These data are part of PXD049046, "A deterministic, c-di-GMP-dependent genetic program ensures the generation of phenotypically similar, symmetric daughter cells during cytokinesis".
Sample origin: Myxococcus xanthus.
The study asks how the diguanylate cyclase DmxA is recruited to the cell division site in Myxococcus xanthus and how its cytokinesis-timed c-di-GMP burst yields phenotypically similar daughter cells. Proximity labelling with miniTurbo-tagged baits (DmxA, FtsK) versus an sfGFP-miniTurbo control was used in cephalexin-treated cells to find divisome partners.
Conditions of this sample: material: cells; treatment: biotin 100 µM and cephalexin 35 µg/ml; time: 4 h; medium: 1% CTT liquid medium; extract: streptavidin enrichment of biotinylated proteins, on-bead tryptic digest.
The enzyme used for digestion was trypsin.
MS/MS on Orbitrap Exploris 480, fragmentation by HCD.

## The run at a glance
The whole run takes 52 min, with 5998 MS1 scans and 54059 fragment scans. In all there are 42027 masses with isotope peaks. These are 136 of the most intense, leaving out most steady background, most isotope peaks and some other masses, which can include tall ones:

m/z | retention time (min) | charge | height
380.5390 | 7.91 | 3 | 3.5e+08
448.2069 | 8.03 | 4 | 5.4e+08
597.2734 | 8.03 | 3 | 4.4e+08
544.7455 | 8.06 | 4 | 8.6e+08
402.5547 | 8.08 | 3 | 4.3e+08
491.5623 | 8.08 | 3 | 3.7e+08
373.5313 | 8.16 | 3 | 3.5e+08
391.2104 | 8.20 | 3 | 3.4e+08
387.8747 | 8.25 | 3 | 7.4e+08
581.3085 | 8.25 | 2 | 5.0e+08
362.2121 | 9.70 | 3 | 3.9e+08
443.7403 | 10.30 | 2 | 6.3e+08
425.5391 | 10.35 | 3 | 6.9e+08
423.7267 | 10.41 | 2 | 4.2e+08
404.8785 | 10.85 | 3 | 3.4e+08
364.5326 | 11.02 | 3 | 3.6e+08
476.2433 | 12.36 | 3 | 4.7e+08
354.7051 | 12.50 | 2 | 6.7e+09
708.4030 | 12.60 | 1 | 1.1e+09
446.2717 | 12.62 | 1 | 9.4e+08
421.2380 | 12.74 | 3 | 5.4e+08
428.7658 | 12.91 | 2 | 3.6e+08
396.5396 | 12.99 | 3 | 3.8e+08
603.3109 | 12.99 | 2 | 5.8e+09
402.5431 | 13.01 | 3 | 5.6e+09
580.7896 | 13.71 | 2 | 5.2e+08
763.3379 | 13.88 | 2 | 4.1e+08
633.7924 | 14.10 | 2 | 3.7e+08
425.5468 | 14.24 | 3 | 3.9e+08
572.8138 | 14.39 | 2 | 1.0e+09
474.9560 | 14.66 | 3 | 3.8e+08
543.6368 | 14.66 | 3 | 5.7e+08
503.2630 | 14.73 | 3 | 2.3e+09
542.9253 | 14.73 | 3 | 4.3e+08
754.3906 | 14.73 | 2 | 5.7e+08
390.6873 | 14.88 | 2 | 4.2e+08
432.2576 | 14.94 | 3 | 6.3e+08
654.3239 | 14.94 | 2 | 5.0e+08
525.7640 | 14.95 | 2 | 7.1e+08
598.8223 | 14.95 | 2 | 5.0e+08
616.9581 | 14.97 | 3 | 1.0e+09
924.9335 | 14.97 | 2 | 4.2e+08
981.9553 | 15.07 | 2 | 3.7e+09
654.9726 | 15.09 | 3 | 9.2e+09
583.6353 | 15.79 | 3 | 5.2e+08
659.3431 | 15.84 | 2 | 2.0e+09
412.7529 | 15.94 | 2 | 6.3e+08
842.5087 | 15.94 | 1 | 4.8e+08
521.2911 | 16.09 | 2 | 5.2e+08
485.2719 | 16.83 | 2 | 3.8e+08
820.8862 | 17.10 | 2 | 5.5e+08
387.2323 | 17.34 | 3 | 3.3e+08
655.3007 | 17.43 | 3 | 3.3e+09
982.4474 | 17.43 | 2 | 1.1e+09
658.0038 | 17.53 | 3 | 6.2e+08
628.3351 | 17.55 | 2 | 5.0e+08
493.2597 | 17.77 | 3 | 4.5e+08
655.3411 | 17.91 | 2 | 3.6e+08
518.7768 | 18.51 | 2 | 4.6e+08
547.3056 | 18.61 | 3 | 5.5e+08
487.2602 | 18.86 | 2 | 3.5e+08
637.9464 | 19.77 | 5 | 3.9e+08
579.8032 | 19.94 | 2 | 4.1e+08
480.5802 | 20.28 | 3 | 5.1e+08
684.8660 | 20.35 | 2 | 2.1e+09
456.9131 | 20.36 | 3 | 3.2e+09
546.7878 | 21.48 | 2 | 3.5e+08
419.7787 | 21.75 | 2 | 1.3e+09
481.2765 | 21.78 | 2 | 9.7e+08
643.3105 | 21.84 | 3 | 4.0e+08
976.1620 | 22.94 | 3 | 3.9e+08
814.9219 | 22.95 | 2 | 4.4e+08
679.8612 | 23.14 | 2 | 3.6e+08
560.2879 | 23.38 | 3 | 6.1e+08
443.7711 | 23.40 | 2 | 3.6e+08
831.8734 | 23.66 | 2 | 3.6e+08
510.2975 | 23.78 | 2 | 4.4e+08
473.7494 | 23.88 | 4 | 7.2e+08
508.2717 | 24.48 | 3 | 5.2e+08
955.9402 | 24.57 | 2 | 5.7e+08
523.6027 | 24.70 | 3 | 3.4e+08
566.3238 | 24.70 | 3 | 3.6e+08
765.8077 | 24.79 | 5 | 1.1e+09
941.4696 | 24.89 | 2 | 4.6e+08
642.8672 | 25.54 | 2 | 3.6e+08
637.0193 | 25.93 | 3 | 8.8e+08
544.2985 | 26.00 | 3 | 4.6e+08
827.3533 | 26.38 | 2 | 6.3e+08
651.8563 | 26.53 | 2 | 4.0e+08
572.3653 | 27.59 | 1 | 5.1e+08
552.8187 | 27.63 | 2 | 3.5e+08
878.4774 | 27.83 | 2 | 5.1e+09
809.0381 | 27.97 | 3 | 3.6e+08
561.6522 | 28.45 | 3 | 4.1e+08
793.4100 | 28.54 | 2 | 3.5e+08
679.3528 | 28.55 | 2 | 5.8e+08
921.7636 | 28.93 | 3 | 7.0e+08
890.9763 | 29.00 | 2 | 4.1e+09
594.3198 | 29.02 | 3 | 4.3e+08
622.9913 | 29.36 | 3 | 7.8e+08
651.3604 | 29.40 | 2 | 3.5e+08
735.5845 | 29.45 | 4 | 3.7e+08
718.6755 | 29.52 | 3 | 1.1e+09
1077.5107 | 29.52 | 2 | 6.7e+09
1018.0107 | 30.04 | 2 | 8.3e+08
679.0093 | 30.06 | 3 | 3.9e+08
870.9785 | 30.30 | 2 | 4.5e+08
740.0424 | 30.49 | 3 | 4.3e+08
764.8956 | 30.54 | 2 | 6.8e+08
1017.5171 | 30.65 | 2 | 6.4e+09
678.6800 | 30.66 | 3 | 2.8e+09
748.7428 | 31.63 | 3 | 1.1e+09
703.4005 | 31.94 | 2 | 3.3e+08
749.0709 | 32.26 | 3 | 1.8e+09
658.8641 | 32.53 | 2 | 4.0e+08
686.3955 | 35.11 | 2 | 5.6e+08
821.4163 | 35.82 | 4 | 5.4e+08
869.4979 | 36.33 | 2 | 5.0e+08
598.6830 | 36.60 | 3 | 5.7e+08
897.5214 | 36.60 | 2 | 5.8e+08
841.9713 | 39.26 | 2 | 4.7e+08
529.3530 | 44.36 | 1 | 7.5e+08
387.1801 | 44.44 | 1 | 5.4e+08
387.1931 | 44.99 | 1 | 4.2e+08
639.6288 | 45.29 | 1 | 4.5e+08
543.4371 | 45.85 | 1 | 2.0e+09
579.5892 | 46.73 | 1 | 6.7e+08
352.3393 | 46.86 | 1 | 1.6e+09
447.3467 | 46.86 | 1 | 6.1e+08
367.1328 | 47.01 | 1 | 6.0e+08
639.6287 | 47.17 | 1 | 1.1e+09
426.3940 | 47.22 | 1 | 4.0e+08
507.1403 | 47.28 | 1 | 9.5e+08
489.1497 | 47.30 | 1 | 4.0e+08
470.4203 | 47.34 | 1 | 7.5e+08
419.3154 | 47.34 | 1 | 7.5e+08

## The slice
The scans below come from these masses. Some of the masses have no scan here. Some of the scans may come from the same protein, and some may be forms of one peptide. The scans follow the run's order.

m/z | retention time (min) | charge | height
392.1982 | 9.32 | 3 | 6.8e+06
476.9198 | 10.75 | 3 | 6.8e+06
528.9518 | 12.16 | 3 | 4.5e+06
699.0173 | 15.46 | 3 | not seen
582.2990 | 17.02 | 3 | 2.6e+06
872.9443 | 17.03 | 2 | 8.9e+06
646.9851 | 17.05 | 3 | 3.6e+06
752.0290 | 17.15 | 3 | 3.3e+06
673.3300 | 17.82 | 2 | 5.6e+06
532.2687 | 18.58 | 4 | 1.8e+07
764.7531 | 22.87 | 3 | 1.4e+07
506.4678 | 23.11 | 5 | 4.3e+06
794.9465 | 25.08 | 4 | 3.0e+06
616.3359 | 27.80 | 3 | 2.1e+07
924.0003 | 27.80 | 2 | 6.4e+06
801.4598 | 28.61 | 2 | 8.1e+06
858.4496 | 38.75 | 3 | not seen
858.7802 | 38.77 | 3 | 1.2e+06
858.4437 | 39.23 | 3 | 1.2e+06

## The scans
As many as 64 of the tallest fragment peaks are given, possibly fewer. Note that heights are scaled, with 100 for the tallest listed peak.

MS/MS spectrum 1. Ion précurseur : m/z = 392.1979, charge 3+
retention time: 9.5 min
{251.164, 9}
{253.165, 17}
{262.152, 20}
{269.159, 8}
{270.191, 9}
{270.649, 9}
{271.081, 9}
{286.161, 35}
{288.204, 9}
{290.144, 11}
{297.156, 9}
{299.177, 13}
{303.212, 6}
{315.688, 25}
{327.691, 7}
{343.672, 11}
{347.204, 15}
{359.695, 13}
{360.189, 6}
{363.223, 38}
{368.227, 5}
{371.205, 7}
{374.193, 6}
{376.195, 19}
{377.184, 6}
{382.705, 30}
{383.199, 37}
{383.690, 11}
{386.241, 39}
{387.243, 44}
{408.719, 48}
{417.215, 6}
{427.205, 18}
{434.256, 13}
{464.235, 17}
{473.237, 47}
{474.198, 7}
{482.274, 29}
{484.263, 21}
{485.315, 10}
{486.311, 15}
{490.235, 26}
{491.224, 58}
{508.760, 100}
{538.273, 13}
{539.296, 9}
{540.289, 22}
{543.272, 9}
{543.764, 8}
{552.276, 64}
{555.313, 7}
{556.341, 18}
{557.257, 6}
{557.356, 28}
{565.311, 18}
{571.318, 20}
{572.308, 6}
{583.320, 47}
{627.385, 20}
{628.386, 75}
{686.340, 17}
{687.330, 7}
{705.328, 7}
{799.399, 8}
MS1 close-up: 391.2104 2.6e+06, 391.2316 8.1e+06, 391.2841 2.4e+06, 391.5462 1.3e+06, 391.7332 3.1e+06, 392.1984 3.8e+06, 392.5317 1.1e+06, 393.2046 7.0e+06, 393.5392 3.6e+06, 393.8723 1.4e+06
Peaks accounted for:
- y4²⁺, 251.16
- y5²⁺ +E, 315.69
- y7²⁺ +AD, 408.72
- y8²⁺ +E, 473.24
- y9²⁺ +A, 508.76
- y10²⁺ +S, 552.28
- y7-NH3, 799.40
- y8-H2O²⁺, 464.24
- y10-H2O²⁺, 543.27
- y10-NH3²⁺, 543.76
Possible identities:
1) ASAEADELRGR, probability 0.99
Source protein: Response regulator homolog (frzS, O68522)
Likely also present: LRPDTVNNSR, 3+, precursor 391.21. Ions: y2 262.15, b2 270.19, y3 376.20, b4 482.27, y4 490.24, b5 583.32

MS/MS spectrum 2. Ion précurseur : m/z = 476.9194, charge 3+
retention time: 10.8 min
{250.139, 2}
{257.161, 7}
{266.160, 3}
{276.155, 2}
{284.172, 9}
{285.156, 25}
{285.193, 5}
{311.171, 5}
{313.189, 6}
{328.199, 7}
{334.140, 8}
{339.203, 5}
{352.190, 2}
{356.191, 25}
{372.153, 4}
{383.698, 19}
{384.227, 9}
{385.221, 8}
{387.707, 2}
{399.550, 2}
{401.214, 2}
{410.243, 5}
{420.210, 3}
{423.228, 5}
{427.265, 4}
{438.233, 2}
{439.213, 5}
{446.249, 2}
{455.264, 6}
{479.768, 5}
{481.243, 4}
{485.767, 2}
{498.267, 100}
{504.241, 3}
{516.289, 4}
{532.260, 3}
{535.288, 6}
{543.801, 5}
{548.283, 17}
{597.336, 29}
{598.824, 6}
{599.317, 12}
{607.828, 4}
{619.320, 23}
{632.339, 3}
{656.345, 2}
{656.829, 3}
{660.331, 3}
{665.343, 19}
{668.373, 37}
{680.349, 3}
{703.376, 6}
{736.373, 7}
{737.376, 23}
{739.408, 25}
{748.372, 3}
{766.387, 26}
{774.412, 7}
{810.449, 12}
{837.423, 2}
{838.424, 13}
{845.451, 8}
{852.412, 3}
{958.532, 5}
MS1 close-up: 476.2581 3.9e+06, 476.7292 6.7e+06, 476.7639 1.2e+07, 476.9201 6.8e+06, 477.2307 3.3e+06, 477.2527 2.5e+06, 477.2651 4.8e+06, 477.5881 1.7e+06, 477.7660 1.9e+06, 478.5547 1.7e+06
Peaks accounted for:
- y4, 504.24
- y5 +K, 632.34
- y6 +A, 703.38
- y6²⁺, 352.19
- y7 +A, 774.41
- y7²⁺, 387.71
- y8 +A, 845.45
- y8²⁺, 423.23
- y9 +L, 958.53
- y9²⁺, 479.77
- y10²⁺ +Q, 543.80
- y11²⁺ +Q, 607.83
- y12²⁺ +D, 665.34
- y10-NH3²⁺, 535.29
- y11-H2O²⁺, 598.82
- y11-NH3²⁺, 599.32
- y12-NH3²⁺, 656.83
Possible identities:
1) VDQQLAAAKEEAR, probability 0.99
Source protein: Response regulator homolog (frzS, O68522)
Likely also present: AAAAAVPPER, 2+, precursor 476.76. Ions: b4 285.16, b5 356.19, y3 401.21, b6 455.26, y4 498.27, y5 597.34, y6 668.37, y7 739.41, y8 810.45

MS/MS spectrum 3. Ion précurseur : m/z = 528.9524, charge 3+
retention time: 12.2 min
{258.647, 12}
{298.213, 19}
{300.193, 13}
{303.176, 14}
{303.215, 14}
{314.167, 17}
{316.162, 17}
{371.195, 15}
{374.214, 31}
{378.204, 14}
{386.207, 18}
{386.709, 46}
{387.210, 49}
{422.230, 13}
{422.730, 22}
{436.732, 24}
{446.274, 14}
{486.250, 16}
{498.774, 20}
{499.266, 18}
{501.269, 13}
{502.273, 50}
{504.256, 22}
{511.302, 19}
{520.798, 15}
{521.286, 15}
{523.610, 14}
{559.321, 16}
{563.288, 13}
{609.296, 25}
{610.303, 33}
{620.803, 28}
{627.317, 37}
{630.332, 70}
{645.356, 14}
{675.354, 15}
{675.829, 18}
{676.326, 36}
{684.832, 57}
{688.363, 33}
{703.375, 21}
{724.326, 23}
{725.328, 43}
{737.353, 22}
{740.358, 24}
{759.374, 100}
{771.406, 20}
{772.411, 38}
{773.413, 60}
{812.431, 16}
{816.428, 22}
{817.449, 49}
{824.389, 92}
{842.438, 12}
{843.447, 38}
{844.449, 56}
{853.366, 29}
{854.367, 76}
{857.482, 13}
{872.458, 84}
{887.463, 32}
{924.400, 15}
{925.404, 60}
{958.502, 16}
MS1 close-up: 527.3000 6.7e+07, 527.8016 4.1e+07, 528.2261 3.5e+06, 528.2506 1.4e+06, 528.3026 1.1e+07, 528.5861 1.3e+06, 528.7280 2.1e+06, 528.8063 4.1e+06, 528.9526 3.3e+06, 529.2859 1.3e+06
Peaks accounted for:
- y6, 703.38
- b4, 499.27
- b5 +Q, 627.32
- b5²⁺, 314.17
- b5-NH3, 610.30
Possible identities:
1) RVDQQLAAAKEEAR, probability 0.60
Source protein: Response regulator homolog (frzS, O68522), if the peptide is right
Likely also present: MAEDGTFER, 2+, precursor 528.23. Ions: y5 609.30, y6 724.33, y7 853.37, y8 924.40

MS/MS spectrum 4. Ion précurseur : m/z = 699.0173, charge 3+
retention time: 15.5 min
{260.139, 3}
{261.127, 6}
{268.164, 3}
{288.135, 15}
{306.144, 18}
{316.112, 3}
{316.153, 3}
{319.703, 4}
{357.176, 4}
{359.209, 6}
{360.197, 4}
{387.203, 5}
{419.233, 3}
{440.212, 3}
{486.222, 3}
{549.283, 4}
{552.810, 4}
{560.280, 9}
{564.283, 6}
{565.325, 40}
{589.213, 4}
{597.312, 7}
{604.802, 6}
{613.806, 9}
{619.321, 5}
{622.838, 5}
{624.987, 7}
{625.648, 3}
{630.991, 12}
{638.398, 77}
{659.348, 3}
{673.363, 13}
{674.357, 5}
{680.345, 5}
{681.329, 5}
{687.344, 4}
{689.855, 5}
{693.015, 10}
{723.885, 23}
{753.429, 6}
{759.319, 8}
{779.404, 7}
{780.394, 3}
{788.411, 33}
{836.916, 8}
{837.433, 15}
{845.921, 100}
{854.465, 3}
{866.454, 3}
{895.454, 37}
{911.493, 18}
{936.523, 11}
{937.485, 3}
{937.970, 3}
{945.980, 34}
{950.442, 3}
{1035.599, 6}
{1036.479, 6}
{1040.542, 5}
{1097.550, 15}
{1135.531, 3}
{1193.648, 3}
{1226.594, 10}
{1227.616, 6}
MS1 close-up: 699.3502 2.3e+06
Peaks accounted for:
- y10²⁺, 565.33
- y11²⁺ +D, 622.84
- y12²⁺ +T, 673.36
- y13²⁺ +T, 723.89
- y14²⁺ +E, 788.41
- y15²⁺ +D, 845.92
- y16²⁺ +V, 895.45
- y17²⁺ +T, 945.98
- y17³⁺, 630.99
- b3 +GFT, 306.14
- y14-H2O²⁺, 779.40
- y15-H2O²⁺, 836.92
- b3-H2O, 288.14
- b4-H2O, 387.20
- prec-H2O³⁺, 693.02
- internal VEQ, 357.18
Possible identities:
1) GFTVDETTDGKGSVEQIRR, probability 0.90
Source protein: Response regulator homolog (frzS, O68522)

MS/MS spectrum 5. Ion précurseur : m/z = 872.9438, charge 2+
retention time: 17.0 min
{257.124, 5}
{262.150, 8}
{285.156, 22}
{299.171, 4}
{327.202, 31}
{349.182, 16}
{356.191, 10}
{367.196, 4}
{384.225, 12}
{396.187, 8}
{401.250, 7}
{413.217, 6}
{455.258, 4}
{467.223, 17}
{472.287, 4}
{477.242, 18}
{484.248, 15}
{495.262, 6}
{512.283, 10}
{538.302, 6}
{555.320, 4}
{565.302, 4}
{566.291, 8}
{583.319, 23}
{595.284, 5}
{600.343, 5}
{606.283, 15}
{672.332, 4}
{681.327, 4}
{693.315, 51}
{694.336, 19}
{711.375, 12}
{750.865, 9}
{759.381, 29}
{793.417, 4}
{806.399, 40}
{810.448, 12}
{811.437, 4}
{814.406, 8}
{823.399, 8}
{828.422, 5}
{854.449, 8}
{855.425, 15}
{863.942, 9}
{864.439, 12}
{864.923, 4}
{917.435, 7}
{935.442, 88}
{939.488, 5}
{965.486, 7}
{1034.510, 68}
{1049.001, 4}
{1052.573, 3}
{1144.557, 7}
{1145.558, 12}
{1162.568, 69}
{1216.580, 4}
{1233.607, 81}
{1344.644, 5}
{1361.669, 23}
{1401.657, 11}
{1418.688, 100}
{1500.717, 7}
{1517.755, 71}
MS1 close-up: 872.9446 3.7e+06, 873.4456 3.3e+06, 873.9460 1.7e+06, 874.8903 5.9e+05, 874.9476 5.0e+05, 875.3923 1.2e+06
Peaks accounted for:
- y2 +SR, 262.15
- y3 +S, 349.18
- y4 +Q, 477.24
- y5 +E, 606.28
- y6 +S, 693.32
- y7 +L, 806.40
- y8 +E, 935.44
- y9 +V, 1034.51
- y10 +Q, 1162.57
- y11 +A, 1233.61
- y12 +Q, 1361.67
- y13 +G, 1418.69
- y14 +V, 1517.76
- y14²⁺, 759.38
- b3 +VQV, 327.20
- b4 +G, 384.23
- b5 +Q, 512.28
- b6 +A, 583.32
- b7 +Q, 711.38
- b8 +V, 810.45
- b9 +E, 939.49
- b10 +L, 1052.57
- y8-H2O, 917.44
- y10-H2O, 1144.56
- y11-NH3, 1216.58
- y12-NH3, 1344.64
- y12-H2O²⁺, 672.33
- y13-NH3, 1401.66
- y14-NH3, 1500.72
- y14-NH3²⁺, 750.87
- y15-H2O²⁺, 814.41
- b4-NH3, 367.20
- b6-NH3, 566.29
- b8-NH3, 793.42
- prec-H2O²⁺, 863.94
- internal GQA, 257.12
- internal QVG, 285.16
- internal AQV, 299.17
- internal VGQA, 356.19
- internal QVGQ, 413.22
- prec-H2O²⁺+i, 864.44
Possible identities:
1) VQVGQAQVELSEQSSR, probability 0.99
Source protein: Response regulator homolog (frzS, O68522)

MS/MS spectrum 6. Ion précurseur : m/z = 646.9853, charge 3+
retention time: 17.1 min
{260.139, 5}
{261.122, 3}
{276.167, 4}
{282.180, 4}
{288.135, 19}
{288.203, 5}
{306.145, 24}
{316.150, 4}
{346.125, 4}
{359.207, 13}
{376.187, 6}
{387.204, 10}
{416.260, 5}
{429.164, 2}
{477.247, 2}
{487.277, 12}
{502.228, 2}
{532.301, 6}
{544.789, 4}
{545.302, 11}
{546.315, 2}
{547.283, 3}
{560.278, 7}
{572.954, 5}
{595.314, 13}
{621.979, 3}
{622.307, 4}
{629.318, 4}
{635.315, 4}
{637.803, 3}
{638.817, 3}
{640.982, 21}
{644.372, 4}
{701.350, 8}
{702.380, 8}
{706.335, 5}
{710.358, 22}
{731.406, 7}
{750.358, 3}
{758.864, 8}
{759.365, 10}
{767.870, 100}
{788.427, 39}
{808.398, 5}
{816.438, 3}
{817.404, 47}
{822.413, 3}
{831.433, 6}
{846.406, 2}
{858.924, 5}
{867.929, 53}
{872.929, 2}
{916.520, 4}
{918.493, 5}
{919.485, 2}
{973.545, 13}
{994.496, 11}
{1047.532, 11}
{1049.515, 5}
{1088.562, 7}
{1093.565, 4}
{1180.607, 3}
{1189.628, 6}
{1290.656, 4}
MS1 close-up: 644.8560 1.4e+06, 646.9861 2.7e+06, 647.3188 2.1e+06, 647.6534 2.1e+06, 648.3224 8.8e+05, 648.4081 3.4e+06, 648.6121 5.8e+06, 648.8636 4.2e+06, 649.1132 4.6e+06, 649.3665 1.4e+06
Relative to scan 4, the neutral mass is about 156.10 Da lighter. Recurring here: scan 4's b3. Shifted by that mass, divided by the ion's charge: scan 4's y10²⁺ to 487.28 (y9²⁺ here), y11²⁺ to 544.79 (y10²⁺ here), y12²⁺ to 595.31 (y11²⁺ here), y14²⁺ to 710.36 (y13²⁺ here), y15²⁺ to 767.87 (y14²⁺ here).
Peaks accounted for:
- y2 +IR, 288.20
- y3 +Q, 416.26
- y4 +E, 545.30
- y5 +V, 644.37
- y6 +S, 731.41
- y7 +G, 788.43
- y8 +K, 916.52
- y9 +G, 973.55
- y9²⁺, 487.28
- y10 +D, 1088.56
- y10²⁺, 544.79
- y11 +T, 1189.63
- y11²⁺, 595.31
- y12 +T, 1290.66
- y13²⁺ +E, 710.36
- y14²⁺ +D, 767.87
- y15²⁺ +V, 817.40
- y16²⁺ +T, 867.93
- b3 +GFT, 306.15
- y13-H2O²⁺, 701.35
- y14-H2O²⁺, 758.86
- y14-NH3²⁺, 759.37
- y15-H2O²⁺, 808.40
- y16-H2O²⁺, 858.92
- b3-H2O, 288.14
- b4-H2O, 387.20
- b5-H2O, 502.23
- prec-H2O³⁺, 640.98
- internal TVD, 316.15
- internal DET, 346.13
Possible identities:
1) GFTVDETTDGKGSVEQIR, probability 0.99
Source protein: Response regulator homolog (frzS, O68522)

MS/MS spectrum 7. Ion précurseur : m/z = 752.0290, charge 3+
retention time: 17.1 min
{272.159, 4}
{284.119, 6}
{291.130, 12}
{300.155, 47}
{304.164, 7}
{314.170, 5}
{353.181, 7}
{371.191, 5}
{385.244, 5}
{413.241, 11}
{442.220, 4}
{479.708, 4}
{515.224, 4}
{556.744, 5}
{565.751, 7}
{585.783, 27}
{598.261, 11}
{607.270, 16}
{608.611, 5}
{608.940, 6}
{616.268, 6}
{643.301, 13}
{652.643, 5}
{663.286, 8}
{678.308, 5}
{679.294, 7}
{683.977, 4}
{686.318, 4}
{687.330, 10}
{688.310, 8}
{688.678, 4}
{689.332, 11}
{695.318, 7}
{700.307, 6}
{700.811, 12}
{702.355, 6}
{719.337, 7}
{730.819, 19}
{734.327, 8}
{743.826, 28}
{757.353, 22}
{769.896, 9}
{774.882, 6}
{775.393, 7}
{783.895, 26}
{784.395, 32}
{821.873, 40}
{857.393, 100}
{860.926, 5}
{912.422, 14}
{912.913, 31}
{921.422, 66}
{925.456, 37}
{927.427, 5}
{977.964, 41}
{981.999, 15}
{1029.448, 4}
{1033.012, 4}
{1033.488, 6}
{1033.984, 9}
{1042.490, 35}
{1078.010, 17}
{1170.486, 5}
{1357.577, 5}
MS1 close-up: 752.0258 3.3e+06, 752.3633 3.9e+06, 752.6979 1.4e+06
Peaks accounted for:
- y2 +ER, 304.16
- y9, 927.43
- y11²⁺ +SR, 585.78
- y12²⁺ +D, 643.30
- y13²⁺ +D, 700.81
- y14²⁺ +L, 757.35
- y15²⁺ +E, 821.87
- y16²⁺ +A, 857.39
- y17²⁺ +Q, 921.42
- y18²⁺ +L, 977.96
- y19²⁺ +E, 1042.49
- y20²⁺ +A, 1078.01
- b3 +VAE, 300.16
- b4 +L, 413.24
- y17-H2O²⁺, 912.42
- y17-NH3²⁺, 912.91
- y19-H2O²⁺, 1033.49
- a3, 272.16
- a4, 385.24
- internal AEL, 314.17
- internal ELQ-H2O, 353.18
- internal ELQ, 371.19
- y19-H2O²⁺+i, 1033.98
Possible identities:
1) VAELQAELDDSRGAASHAEER, probability 0.99
Source protein: Response regulator homolog (frzS, O68522)

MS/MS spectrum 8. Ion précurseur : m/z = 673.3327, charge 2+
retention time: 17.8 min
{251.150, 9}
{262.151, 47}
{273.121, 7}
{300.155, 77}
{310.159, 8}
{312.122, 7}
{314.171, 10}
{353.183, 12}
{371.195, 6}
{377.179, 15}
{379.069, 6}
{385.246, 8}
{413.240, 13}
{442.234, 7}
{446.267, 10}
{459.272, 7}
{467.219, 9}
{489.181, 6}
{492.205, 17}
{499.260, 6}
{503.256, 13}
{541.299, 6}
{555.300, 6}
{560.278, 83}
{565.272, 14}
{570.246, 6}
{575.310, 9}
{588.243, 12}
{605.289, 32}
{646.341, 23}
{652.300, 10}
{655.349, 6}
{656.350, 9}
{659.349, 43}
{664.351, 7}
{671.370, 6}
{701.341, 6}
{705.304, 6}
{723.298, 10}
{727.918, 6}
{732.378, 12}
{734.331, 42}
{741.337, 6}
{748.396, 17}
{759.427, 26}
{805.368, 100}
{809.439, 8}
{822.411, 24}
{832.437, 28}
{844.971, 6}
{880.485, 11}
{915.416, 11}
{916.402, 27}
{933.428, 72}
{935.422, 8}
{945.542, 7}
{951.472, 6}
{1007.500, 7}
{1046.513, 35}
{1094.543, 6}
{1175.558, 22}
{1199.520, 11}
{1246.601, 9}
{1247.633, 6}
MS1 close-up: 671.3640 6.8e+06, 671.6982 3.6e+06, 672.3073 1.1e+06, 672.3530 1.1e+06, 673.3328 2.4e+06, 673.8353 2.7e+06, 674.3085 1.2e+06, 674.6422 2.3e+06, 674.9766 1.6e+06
Against scan 7, the neutral mass is about 908.41 Da lighter. The peaks in common include scan 7's b3 and b4. Moved by the same mass, divided by the ion's charge: that scan's y17²⁺ to 467.22 (y8²⁺ here).
Peaks accounted for:
- y2 +SR, 262.15
- y3 +D, 377.18
- y4 +D, 492.21
- y5 +L, 605.29
- y6 +E, 734.33
- y7 +A, 805.37
- y8 +Q, 933.43
- y8²⁺, 467.22
- y9 +L, 1046.51
- y10 +E, 1175.56
- y11 +A, 1246.60
- b3 +VAE, 300.16
- b4 +L, 413.24
- b5 +Q, 541.30
- y8-H2O, 915.42
- y8-NH3, 916.40
- b9-H2O, 951.47
- a4, 385.25
- internal AEL, 314.17
- internal ELQ-H2O, 353.18
- internal ELQ, 371.20
Possible identities:
1) VAELQAELDDSR, probability 0.99
Source protein: Response regulator homolog (frzS, O68522)

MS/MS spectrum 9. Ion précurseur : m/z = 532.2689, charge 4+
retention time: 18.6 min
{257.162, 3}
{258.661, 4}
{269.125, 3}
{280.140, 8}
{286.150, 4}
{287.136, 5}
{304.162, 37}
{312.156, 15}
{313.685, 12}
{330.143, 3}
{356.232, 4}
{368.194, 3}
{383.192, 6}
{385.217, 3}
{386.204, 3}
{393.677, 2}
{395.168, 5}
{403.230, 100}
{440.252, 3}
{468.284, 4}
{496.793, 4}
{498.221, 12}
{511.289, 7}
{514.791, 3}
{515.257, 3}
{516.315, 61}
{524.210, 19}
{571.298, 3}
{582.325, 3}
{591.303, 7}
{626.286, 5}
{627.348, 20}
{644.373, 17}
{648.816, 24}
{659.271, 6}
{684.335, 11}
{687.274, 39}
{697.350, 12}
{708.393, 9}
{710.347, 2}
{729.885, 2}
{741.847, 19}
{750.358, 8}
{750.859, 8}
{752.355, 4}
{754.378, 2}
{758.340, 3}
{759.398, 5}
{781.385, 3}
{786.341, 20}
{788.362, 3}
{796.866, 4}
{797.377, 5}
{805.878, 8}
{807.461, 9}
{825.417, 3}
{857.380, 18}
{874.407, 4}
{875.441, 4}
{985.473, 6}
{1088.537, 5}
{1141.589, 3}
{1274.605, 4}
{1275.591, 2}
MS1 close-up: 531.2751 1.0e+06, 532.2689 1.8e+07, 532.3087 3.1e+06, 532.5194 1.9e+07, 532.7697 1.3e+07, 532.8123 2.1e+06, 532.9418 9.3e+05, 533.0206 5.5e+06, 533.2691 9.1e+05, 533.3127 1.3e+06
Peaks accounted for:
- y2 +ER, 304.16
- y3 +V, 403.23
- y4 +L, 516.32
- y4²⁺, 258.66
- y5 +Q, 644.37
- y6 +D, 759.40
- y10, 1141.59
- y10²⁺, 571.30
- b3 +AHA, 280.14
- b4 +D, 395.17
- b5 +E, 524.21
- b6 +Y, 687.27
- b7 +V, 786.34
- b7²⁺, 393.68
- b8 +A, 857.38
- b9 +K, 985.47
- b11²⁺ +PV, 591.30
- b12²⁺ +D, 648.82
- b13²⁺ +A, 684.34
- b14²⁺ +D, 741.85
- b15²⁺ +Q, 805.88
- y2-H2O, 286.15
- y2-NH3, 287.14
- y3-H2O, 385.22
- y3-NH3, 386.20
- y5-NH3, 627.35
- y5-H2O²⁺, 313.69
- b15-H2O²⁺, 796.87
- internal PVD, 312.16
- internal PVDA, 383.19
- internal KPVD, 440.25
- internal PVDAD, 498.22
Possible identities:
1) AHADEYVAKPVDADQLVER, probability 0.99
Source protein: Response regulator homolog (frzS, O68522)
Likely also present: AGKVTELFAK, 2+, precursor 532.31. Ions: b3 257.16, b4 356.23, y6 708.39, y7 807.46

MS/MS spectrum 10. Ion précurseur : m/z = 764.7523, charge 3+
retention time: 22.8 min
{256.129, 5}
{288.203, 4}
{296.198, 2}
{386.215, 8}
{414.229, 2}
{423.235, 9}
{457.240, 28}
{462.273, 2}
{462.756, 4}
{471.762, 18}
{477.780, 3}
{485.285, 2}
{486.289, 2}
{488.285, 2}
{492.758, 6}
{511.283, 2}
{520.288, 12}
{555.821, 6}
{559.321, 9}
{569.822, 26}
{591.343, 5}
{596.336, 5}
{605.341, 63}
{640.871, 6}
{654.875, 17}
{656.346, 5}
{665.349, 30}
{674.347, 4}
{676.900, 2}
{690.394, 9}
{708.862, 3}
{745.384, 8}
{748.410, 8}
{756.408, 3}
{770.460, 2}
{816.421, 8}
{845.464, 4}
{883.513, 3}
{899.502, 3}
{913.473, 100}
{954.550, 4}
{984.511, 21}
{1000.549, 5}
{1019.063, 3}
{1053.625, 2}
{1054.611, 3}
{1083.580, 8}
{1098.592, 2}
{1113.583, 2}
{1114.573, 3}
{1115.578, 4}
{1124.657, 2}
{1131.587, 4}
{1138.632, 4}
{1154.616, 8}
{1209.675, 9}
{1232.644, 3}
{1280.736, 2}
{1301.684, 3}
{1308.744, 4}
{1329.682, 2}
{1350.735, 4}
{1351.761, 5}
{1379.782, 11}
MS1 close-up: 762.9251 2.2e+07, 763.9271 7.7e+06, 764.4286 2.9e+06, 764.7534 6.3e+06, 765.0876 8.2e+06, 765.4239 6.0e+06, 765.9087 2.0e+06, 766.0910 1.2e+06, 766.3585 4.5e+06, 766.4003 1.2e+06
Peaks accounted for:
- y2 +LR, 288.20
- y4 +AE, 488.29
- y5 +A, 559.32
- y6 +D, 674.35
- y7 +A, 745.38
- y8 +A, 816.42
- y9 +P, 913.47
- y9²⁺, 457.24
- y10 +A, 984.51
- y10²⁺, 492.76
- y11 +V, 1083.58
- y12 +A, 1154.62
- y14 +PV, 1350.74
- y21²⁺, 1019.06
- b3 +PSA, 256.13
- b8, 748.41
- b9 +P, 845.46
- b9²⁺, 423.24
- b10²⁺ +P, 471.76
- b11²⁺ +P, 520.29
- b12 +V, 1138.63
- b12²⁺, 569.82
- b13 +A, 1209.68
- b13²⁺, 605.34
- b14 +V, 1308.74
- b14²⁺, 654.88
- b15 +A, 1379.78
- b15²⁺, 690.39
- b9-H2O²⁺, 414.23
- b10-H2O²⁺, 462.76
- b11-H2O²⁺, 511.28
- b13-H2O²⁺, 596.34
- internal PPPVA, 462.27
Possible identities:
1) PSAPARPAPPPVAVAPAADAAELR, probability 0.99
Source protein: Response regulator homolog (frzS, O68522)

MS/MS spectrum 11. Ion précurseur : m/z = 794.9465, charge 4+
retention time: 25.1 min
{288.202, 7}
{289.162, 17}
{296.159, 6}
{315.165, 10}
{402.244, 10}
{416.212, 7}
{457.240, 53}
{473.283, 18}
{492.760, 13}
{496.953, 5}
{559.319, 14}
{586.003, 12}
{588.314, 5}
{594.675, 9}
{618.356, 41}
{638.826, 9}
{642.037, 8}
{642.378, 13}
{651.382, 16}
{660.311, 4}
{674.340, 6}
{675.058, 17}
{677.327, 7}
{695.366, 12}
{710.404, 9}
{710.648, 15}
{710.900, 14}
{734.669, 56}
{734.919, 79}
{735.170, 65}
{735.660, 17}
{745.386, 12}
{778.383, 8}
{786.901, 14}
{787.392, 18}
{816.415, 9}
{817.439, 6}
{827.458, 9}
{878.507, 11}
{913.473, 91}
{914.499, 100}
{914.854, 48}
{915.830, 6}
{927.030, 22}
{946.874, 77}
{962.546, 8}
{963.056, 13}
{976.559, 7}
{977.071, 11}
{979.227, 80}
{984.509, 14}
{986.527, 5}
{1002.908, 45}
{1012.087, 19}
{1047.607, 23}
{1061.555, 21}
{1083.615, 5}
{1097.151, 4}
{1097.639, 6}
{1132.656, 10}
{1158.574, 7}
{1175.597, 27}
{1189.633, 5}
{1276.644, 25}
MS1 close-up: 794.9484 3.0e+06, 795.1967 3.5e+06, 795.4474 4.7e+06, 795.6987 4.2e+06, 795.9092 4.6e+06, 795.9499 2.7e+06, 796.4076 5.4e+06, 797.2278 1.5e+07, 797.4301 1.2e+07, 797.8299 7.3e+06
Relative to scan 10, this peptide measures about 884.52 Da heavier. Recurring here: that scan's y5, y6, y7, y8, y9, y9²⁺, y10 and y10²⁺. Shifted by that mass, divided by the ion's charge: that scan's b11²⁺ to 962.55 (b20²⁺ here), b12²⁺ to 1012.09 (b21²⁺ here), b13²⁺ to 1047.61 (b22²⁺ here), b14²⁺ to 1097.15 (b23²⁺ here), b15²⁺ to 1132.66 (b24²⁺ here).
Peaks accounted for:
- y2 +LR, 288.20
- y5 +AAE, 559.32
- y6 +D, 674.34
- y7 +A, 745.39
- y8 +A, 816.42
- y9 +P, 913.47
- y9²⁺, 457.24
- y10 +A, 984.51
- y10²⁺, 492.76
- y28³⁺, 914.50
- y29³⁺ +P, 946.87
- y30³⁺ +P, 979.23
- y31³⁺ +A, 1002.91
- b20²⁺, 962.55
- b20³⁺, 642.04
- b21²⁺ +V, 1012.09
- b21³⁺, 675.06
- b22²⁺ +A, 1047.61
- b23²⁺ +V, 1097.15
- b24²⁺ +A, 1132.66
- b20²⁺+i, 963.06
Possible identities:
1) AVAPPPVPRPSAPARPAPPPVAVAPAADAAELR, probability 0.90
Source protein: Response regulator homolog (frzS, O68522)

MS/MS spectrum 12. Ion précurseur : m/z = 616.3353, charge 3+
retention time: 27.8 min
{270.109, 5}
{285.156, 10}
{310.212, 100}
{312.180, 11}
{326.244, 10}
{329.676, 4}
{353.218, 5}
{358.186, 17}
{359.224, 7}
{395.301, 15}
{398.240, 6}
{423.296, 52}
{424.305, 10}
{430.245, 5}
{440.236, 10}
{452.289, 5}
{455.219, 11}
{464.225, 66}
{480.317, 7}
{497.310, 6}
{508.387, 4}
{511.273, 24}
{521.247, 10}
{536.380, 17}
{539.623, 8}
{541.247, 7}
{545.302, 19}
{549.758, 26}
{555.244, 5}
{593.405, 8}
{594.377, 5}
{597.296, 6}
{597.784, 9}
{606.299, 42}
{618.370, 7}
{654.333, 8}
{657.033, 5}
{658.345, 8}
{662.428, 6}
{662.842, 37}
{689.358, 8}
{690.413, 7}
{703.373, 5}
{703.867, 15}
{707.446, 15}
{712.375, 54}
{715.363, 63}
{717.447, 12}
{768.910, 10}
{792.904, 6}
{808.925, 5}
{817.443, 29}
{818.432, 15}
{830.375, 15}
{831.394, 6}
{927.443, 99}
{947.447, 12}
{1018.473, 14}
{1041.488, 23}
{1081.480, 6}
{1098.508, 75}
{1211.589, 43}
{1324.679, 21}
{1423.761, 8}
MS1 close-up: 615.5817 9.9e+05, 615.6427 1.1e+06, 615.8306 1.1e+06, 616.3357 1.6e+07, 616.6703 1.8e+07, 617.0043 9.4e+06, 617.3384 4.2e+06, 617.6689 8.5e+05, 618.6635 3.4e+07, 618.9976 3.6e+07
Peaks accounted for:
- y2 +HR, 312.18
- y3 +Q, 440.24
- y4 +A, 511.27
- y5 +F, 658.35
- y5²⁺, 329.68
- y6 +G, 715.36
- y6²⁺, 358.19
- y8 +PD, 927.44
- y8²⁺, 464.23
- y9 +N, 1041.49
- y9²⁺, 521.25
- y10 +G, 1098.51
- y10²⁺, 549.76
- y11 +I, 1211.59
- y11²⁺, 606.30
- y12 +I, 1324.68
- y12²⁺, 662.84
- y13²⁺ +V, 712.38
- y14²⁺ +I, 768.91
- y15²⁺ +P, 817.44
- y15³⁺, 545.30
- y8-H2O²⁺, 455.22
- y10-NH3, 1081.48
- y10-NH3²⁺, 541.25
- y11-H2O²⁺, 597.30
- y11-NH3²⁺, 597.78
- y12-NH3²⁺, 654.33
- y13-H2O²⁺, 703.37
- y13-NH3²⁺, 703.87
- y15-NH3²⁺, 808.93
- internal PDG, 270.11
- internal IGN, 285.16
- internal VPI, 310.21
- internal IVI, 326.24
- internal IIGN, 398.24
- internal PIVI, 423.30
- internal PIVII, 536.38
- internal PIVIIG, 593.41
Possible identities:
1) NVPIVIIGNPDGFAQHR, probability 0.99
Source protein: Response regulator homolog (frzS, O68522)
Likely also present: KHPGVVVIAEESTAWPK, 3+, precursor 616.67. Ions: y3 430.25, b6 618.37, y6 689.36, y8 947.45

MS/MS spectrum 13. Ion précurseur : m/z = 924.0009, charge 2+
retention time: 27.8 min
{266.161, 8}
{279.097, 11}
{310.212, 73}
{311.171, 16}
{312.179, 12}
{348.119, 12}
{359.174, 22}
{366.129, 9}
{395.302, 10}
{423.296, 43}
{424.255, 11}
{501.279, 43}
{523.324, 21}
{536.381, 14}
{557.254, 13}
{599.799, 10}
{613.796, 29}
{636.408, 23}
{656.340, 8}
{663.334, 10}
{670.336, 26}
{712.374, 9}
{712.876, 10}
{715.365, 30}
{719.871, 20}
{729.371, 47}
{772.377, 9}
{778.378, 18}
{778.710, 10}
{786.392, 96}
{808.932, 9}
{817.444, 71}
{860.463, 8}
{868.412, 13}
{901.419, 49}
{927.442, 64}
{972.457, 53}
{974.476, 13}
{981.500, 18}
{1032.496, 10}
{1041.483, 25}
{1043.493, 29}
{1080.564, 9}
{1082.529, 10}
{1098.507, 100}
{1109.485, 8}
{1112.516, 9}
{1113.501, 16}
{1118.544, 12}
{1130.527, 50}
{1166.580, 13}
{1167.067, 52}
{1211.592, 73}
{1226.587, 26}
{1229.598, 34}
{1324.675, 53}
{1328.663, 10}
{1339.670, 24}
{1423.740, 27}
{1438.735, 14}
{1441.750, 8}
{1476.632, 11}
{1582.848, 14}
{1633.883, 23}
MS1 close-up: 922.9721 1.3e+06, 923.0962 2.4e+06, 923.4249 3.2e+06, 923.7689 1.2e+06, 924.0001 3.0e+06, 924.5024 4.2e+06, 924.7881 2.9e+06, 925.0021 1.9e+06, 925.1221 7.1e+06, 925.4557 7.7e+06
The same neutral mass as scan 12, at another charge and at about the same time. Recurring here: that scan's y6, y8, y9, y10, y11, y12, y13²⁺ and y15²⁺.
Peaks accounted for:
- y2 +HR, 312.18
- y6, 715.37
- y8 +PD, 927.44
- y9 +N, 1041.48
- y10 +G, 1098.51
- y11 +I, 1211.59
- y12 +I, 1324.68
- y13 +V, 1423.74
- y13²⁺, 712.37
- y15 +PI, 1633.88
- y15²⁺, 817.44
- b3 +NVP, 311.17
- b4 +I, 424.26
- b5 +V, 523.32
- b6 +I, 636.41
- y15-NH3²⁺, 808.93
- internal VPI, 310.21
- internal PIVI, 423.30
- internal PIVII, 536.38
- y13²⁺+i, 712.88
Possible identities:
1) NVPIVIIGNPDGFAQHR, probability 0.99
Source protein: Response regulator homolog (frzS, O68522)

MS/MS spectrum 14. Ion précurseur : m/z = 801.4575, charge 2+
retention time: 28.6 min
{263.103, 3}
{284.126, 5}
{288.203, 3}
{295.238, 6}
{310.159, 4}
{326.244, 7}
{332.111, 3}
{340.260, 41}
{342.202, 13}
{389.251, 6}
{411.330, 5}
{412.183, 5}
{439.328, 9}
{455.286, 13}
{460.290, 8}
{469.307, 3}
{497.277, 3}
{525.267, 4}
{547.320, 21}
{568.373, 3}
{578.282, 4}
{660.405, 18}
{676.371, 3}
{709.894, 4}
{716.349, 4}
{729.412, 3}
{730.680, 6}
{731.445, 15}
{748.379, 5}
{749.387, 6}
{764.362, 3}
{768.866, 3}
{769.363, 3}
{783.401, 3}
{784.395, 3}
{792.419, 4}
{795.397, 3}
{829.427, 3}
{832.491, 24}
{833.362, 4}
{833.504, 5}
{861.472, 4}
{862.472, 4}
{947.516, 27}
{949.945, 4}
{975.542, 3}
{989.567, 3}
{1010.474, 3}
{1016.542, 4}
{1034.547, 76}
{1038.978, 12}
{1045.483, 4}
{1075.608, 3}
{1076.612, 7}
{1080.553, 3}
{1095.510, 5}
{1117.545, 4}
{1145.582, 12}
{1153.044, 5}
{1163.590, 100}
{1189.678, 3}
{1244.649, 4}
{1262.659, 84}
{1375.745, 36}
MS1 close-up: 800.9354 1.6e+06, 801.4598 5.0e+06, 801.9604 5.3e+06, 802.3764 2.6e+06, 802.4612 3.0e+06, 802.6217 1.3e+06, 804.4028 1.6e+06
Peaks accounted for:
- y2 +LR, 288.20
- y3 +T, 389.25
- y4 +A, 460.29
- y5 +S, 547.32
- y6 +L, 660.41
- y7 +A, 731.45
- y8 +T, 832.49
- y9 +D, 947.52
- y10 +S, 1034.55
- y11 +E, 1163.59
- y12 +V, 1262.66
- y13 +I, 1375.75
- b3 +ILI, 340.26
- b4 +V, 439.33
- b5 +E, 568.37
- y10-H2O, 1016.54
- y11-H2O, 1145.58
- y12-H2O, 1244.65
- a4, 411.33
- internal LIV, 326.24
- internal ESD, 332.11
- internal IVE, 342.20
- internal LIVE, 455.29
Possible identities:
1) ILIVESDTALSATLR, probability 0.99
Source protein: Response regulator homolog (frzS, O68522)

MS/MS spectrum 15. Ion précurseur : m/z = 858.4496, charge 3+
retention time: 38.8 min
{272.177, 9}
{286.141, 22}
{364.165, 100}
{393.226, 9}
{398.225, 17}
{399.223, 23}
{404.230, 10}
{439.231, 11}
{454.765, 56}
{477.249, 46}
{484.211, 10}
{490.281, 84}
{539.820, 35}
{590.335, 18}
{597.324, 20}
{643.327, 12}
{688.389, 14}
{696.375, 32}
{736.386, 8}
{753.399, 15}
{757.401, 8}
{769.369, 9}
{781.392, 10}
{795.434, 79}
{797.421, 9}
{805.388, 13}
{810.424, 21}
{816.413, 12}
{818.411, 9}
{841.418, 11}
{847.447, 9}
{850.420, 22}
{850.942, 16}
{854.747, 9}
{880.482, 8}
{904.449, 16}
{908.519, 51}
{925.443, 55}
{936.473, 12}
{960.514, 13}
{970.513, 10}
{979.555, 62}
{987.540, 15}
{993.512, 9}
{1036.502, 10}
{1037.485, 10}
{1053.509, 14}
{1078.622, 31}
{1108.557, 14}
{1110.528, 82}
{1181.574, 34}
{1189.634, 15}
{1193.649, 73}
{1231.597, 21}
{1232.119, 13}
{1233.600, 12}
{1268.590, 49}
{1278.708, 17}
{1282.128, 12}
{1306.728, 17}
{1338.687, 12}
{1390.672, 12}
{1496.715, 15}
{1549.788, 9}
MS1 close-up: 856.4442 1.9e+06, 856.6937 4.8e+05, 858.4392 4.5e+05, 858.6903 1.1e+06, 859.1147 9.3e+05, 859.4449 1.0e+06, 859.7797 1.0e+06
Peaks accounted for:
- y3 +C[Carbamidomethyl]GK, 364.17
- y4 +I, 477.25
- y5 +L, 590.34
- y6 +Y, 753.40
- y7 +G, 810.42
- b4, 484.21
- b6 +LV, 696.38
- b7 +V, 795.43
- b7²⁺, 398.23
- b8 +L, 908.52
- b8²⁺, 454.77
- b9 +A, 979.56
- b9²⁺, 490.28
- b10 +V, 1078.62
- b10²⁺, 539.82
- b11 +D, 1193.65
- b11²⁺, 597.32
- b12 +L, 1306.73
- b13-H2O²⁺, 688.39
- internal AVD, 286.14
- internal LAVD, 399.22
Possible identities:
1) DRPDLVVLAVDLSAGQNGYLIC[Carbamidomethyl]GK, probability 0.99
Source protein: Response regulator homolog (frzS, O68522)

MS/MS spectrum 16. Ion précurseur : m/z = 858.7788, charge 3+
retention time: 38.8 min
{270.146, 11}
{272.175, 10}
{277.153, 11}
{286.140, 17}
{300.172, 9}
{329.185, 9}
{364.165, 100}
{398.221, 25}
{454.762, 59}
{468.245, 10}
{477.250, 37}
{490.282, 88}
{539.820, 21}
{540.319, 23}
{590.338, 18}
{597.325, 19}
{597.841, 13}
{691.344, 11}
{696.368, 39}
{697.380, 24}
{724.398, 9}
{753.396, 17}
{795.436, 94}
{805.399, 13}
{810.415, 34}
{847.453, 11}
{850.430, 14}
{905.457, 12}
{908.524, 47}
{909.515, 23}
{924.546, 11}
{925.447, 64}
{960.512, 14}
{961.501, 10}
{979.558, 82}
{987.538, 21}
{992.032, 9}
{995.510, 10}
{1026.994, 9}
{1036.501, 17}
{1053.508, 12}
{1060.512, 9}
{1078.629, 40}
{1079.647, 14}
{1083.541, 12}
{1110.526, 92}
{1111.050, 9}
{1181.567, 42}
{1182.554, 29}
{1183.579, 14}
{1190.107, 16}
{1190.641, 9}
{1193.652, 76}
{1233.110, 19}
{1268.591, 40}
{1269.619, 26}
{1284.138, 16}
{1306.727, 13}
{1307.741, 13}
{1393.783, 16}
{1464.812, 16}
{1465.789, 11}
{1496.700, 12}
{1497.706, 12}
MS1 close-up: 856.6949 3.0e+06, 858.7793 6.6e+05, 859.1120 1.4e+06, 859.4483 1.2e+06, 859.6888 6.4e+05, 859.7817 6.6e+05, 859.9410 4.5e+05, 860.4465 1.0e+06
Compared with scan 15, this peptide measures about 0.99 Da heavier. Recurring here: scan 15's b11, b11²⁺, b12, y3, y4, y5, y6 and y7.
Peaks accounted for:
- y3 +C[Carbamidomethyl]GK, 364.17
- y4 +I, 477.25
- y5 +L, 590.34
- y6 +Y, 753.40
- y7 +G, 810.42
- y8 +N[Deamidated], 925.45
- y9 +Q, 1053.51
- y10 +G, 1110.53
- y11 +A, 1181.57
- y12 +S, 1268.59
- y13²⁺ +L, 691.34
- y14 +D, 1496.70
- b6, 696.37
- b7 +V, 795.44
- b7²⁺, 398.22
- b8 +L, 908.52
- b8²⁺, 454.76
- b9 +A, 979.56
- b9²⁺, 490.28
- b10 +V, 1078.63
- b10²⁺, 539.82
- b11 +D, 1193.65
- b11²⁺, 597.33
- b12 +L, 1306.73
- b13 +S, 1393.78
- b13²⁺, 697.38
- b14 +A, 1464.81
- b14-NH3²⁺, 724.40
- internal YL, 277.15
- internal AVD, 286.14
- b10²⁺+i, 540.32
- b12+i, 1307.74
- y14+i, 1497.71
Possible identities:
1) DRPDLVVLAVDLSAGQN[Deamidated]GYLIC[Carbamidomethyl]GK, probability 0.99
Source protein: Response regulator homolog (frzS, O68522)

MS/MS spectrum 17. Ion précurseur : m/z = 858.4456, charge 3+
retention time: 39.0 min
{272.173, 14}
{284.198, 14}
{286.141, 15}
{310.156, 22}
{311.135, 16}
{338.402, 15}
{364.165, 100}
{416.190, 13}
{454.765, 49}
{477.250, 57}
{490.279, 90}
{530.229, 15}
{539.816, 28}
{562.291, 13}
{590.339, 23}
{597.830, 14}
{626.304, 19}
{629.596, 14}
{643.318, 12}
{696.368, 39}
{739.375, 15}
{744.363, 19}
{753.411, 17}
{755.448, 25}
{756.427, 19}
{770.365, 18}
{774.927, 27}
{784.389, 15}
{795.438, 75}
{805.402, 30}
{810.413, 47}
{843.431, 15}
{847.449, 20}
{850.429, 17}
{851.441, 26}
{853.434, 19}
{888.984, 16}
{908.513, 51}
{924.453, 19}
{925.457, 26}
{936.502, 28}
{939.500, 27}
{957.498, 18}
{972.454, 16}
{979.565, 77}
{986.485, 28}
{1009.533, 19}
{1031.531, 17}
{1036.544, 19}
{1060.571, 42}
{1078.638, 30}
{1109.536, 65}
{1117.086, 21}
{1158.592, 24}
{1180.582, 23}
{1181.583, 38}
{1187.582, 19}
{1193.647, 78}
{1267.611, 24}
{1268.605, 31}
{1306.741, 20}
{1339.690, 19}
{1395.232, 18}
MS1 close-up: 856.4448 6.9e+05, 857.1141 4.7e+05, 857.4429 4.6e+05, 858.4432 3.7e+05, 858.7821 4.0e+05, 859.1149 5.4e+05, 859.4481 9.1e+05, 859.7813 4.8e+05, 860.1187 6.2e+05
The same precursor as scan 15 and at about the same time. Shared peaks include that scan's b10²⁺, b11, b12, y3, y4, y5, y6 and y7.
Peaks accounted for:
- y3 +C[Carbamidomethyl]GK, 364.17
- y4 +I, 477.25
- y5 +L, 590.34
- y6 +Y, 753.41
- y7 +G, 810.41
- y8 +N, 924.45
- y10 +GQ, 1109.54
- y11 +A, 1180.58
- y12 +S, 1267.61
- y18²⁺, 939.50
- b6, 696.37
- b7 +V, 795.44
- b8 +L, 908.51
- b8²⁺, 454.77
- b9 +A, 979.57
- b9²⁺, 490.28
- b10 +V, 1078.64
- b10²⁺, 539.82
- b11 +D, 1193.65
- b12 +L, 1306.74
- y20-H2O²⁺, 1036.54
- internal VLA, 284.20
- internal AVD, 286.14
- y12+i, 1268.61
Possible identities:
1) DRPDLVVLAVDLSAGQNGYLIC[Carbamidomethyl]GK, probability 0.90
Source protein: Response regulator homolog (frzS, O68522)

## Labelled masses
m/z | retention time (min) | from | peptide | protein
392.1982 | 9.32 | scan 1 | ASAEADELRGR | frzS
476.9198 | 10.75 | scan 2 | VDQQLAAAKEEAR | frzS
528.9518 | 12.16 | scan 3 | RVDQQLAAAKEEAR (uncertain) | frzS, if the peptide is right
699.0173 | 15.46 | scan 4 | GFTVDETTDGKGSVEQIRR | frzS
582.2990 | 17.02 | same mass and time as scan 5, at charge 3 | VQVGQAQVELSEQSSR | frzS
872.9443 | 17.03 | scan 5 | VQVGQAQVELSEQSSR | frzS
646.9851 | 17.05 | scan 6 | GFTVDETTDGKGSVEQIR | frzS
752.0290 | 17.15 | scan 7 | VAELQAELDDSRGAASHAEER | frzS
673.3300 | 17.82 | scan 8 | VAELQAELDDSR | frzS
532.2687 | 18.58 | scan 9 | AHADEYVAKPVDADQLVER | frzS
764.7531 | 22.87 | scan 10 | PSAPARPAPPPVAVAPAADAAELR | frzS
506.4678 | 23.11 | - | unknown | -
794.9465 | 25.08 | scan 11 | AVAPPPVPRPSAPARPAPPPVAVAPAADAAELR | frzS
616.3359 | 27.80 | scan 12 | NVPIVIIGNPDGFAQHR | frzS
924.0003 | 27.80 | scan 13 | NVPIVIIGNPDGFAQHR | frzS
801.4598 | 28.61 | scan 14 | ILIVESDTALSATLR | frzS
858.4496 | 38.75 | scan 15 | DRPDLVVLAVDLSAGQNGYLIC[Carbamidomethyl]GK | frzS
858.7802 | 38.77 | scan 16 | DRPDLVVLAVDLSAGQN[Deamidated]GYLIC[Carbamidomethyl]GK | frzS
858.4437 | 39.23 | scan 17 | DRPDLVVLAVDLSAGQNGYLIC[Carbamidomethyl]GK | frzS

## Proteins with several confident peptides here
- Scans 1, 2, 4, 5, 6, 7, 8, 9, 10, 11, 12, 13, 14, 15, 16 and 17: 13 peptides of Response regulator homolog (frzS, O68522). These scans cover residues 5-19, 26-68, 77-93, 97-115, 252-284, 290-310, 412-424 and 477-503 of its 562 residues. Scan 3 may belong here too.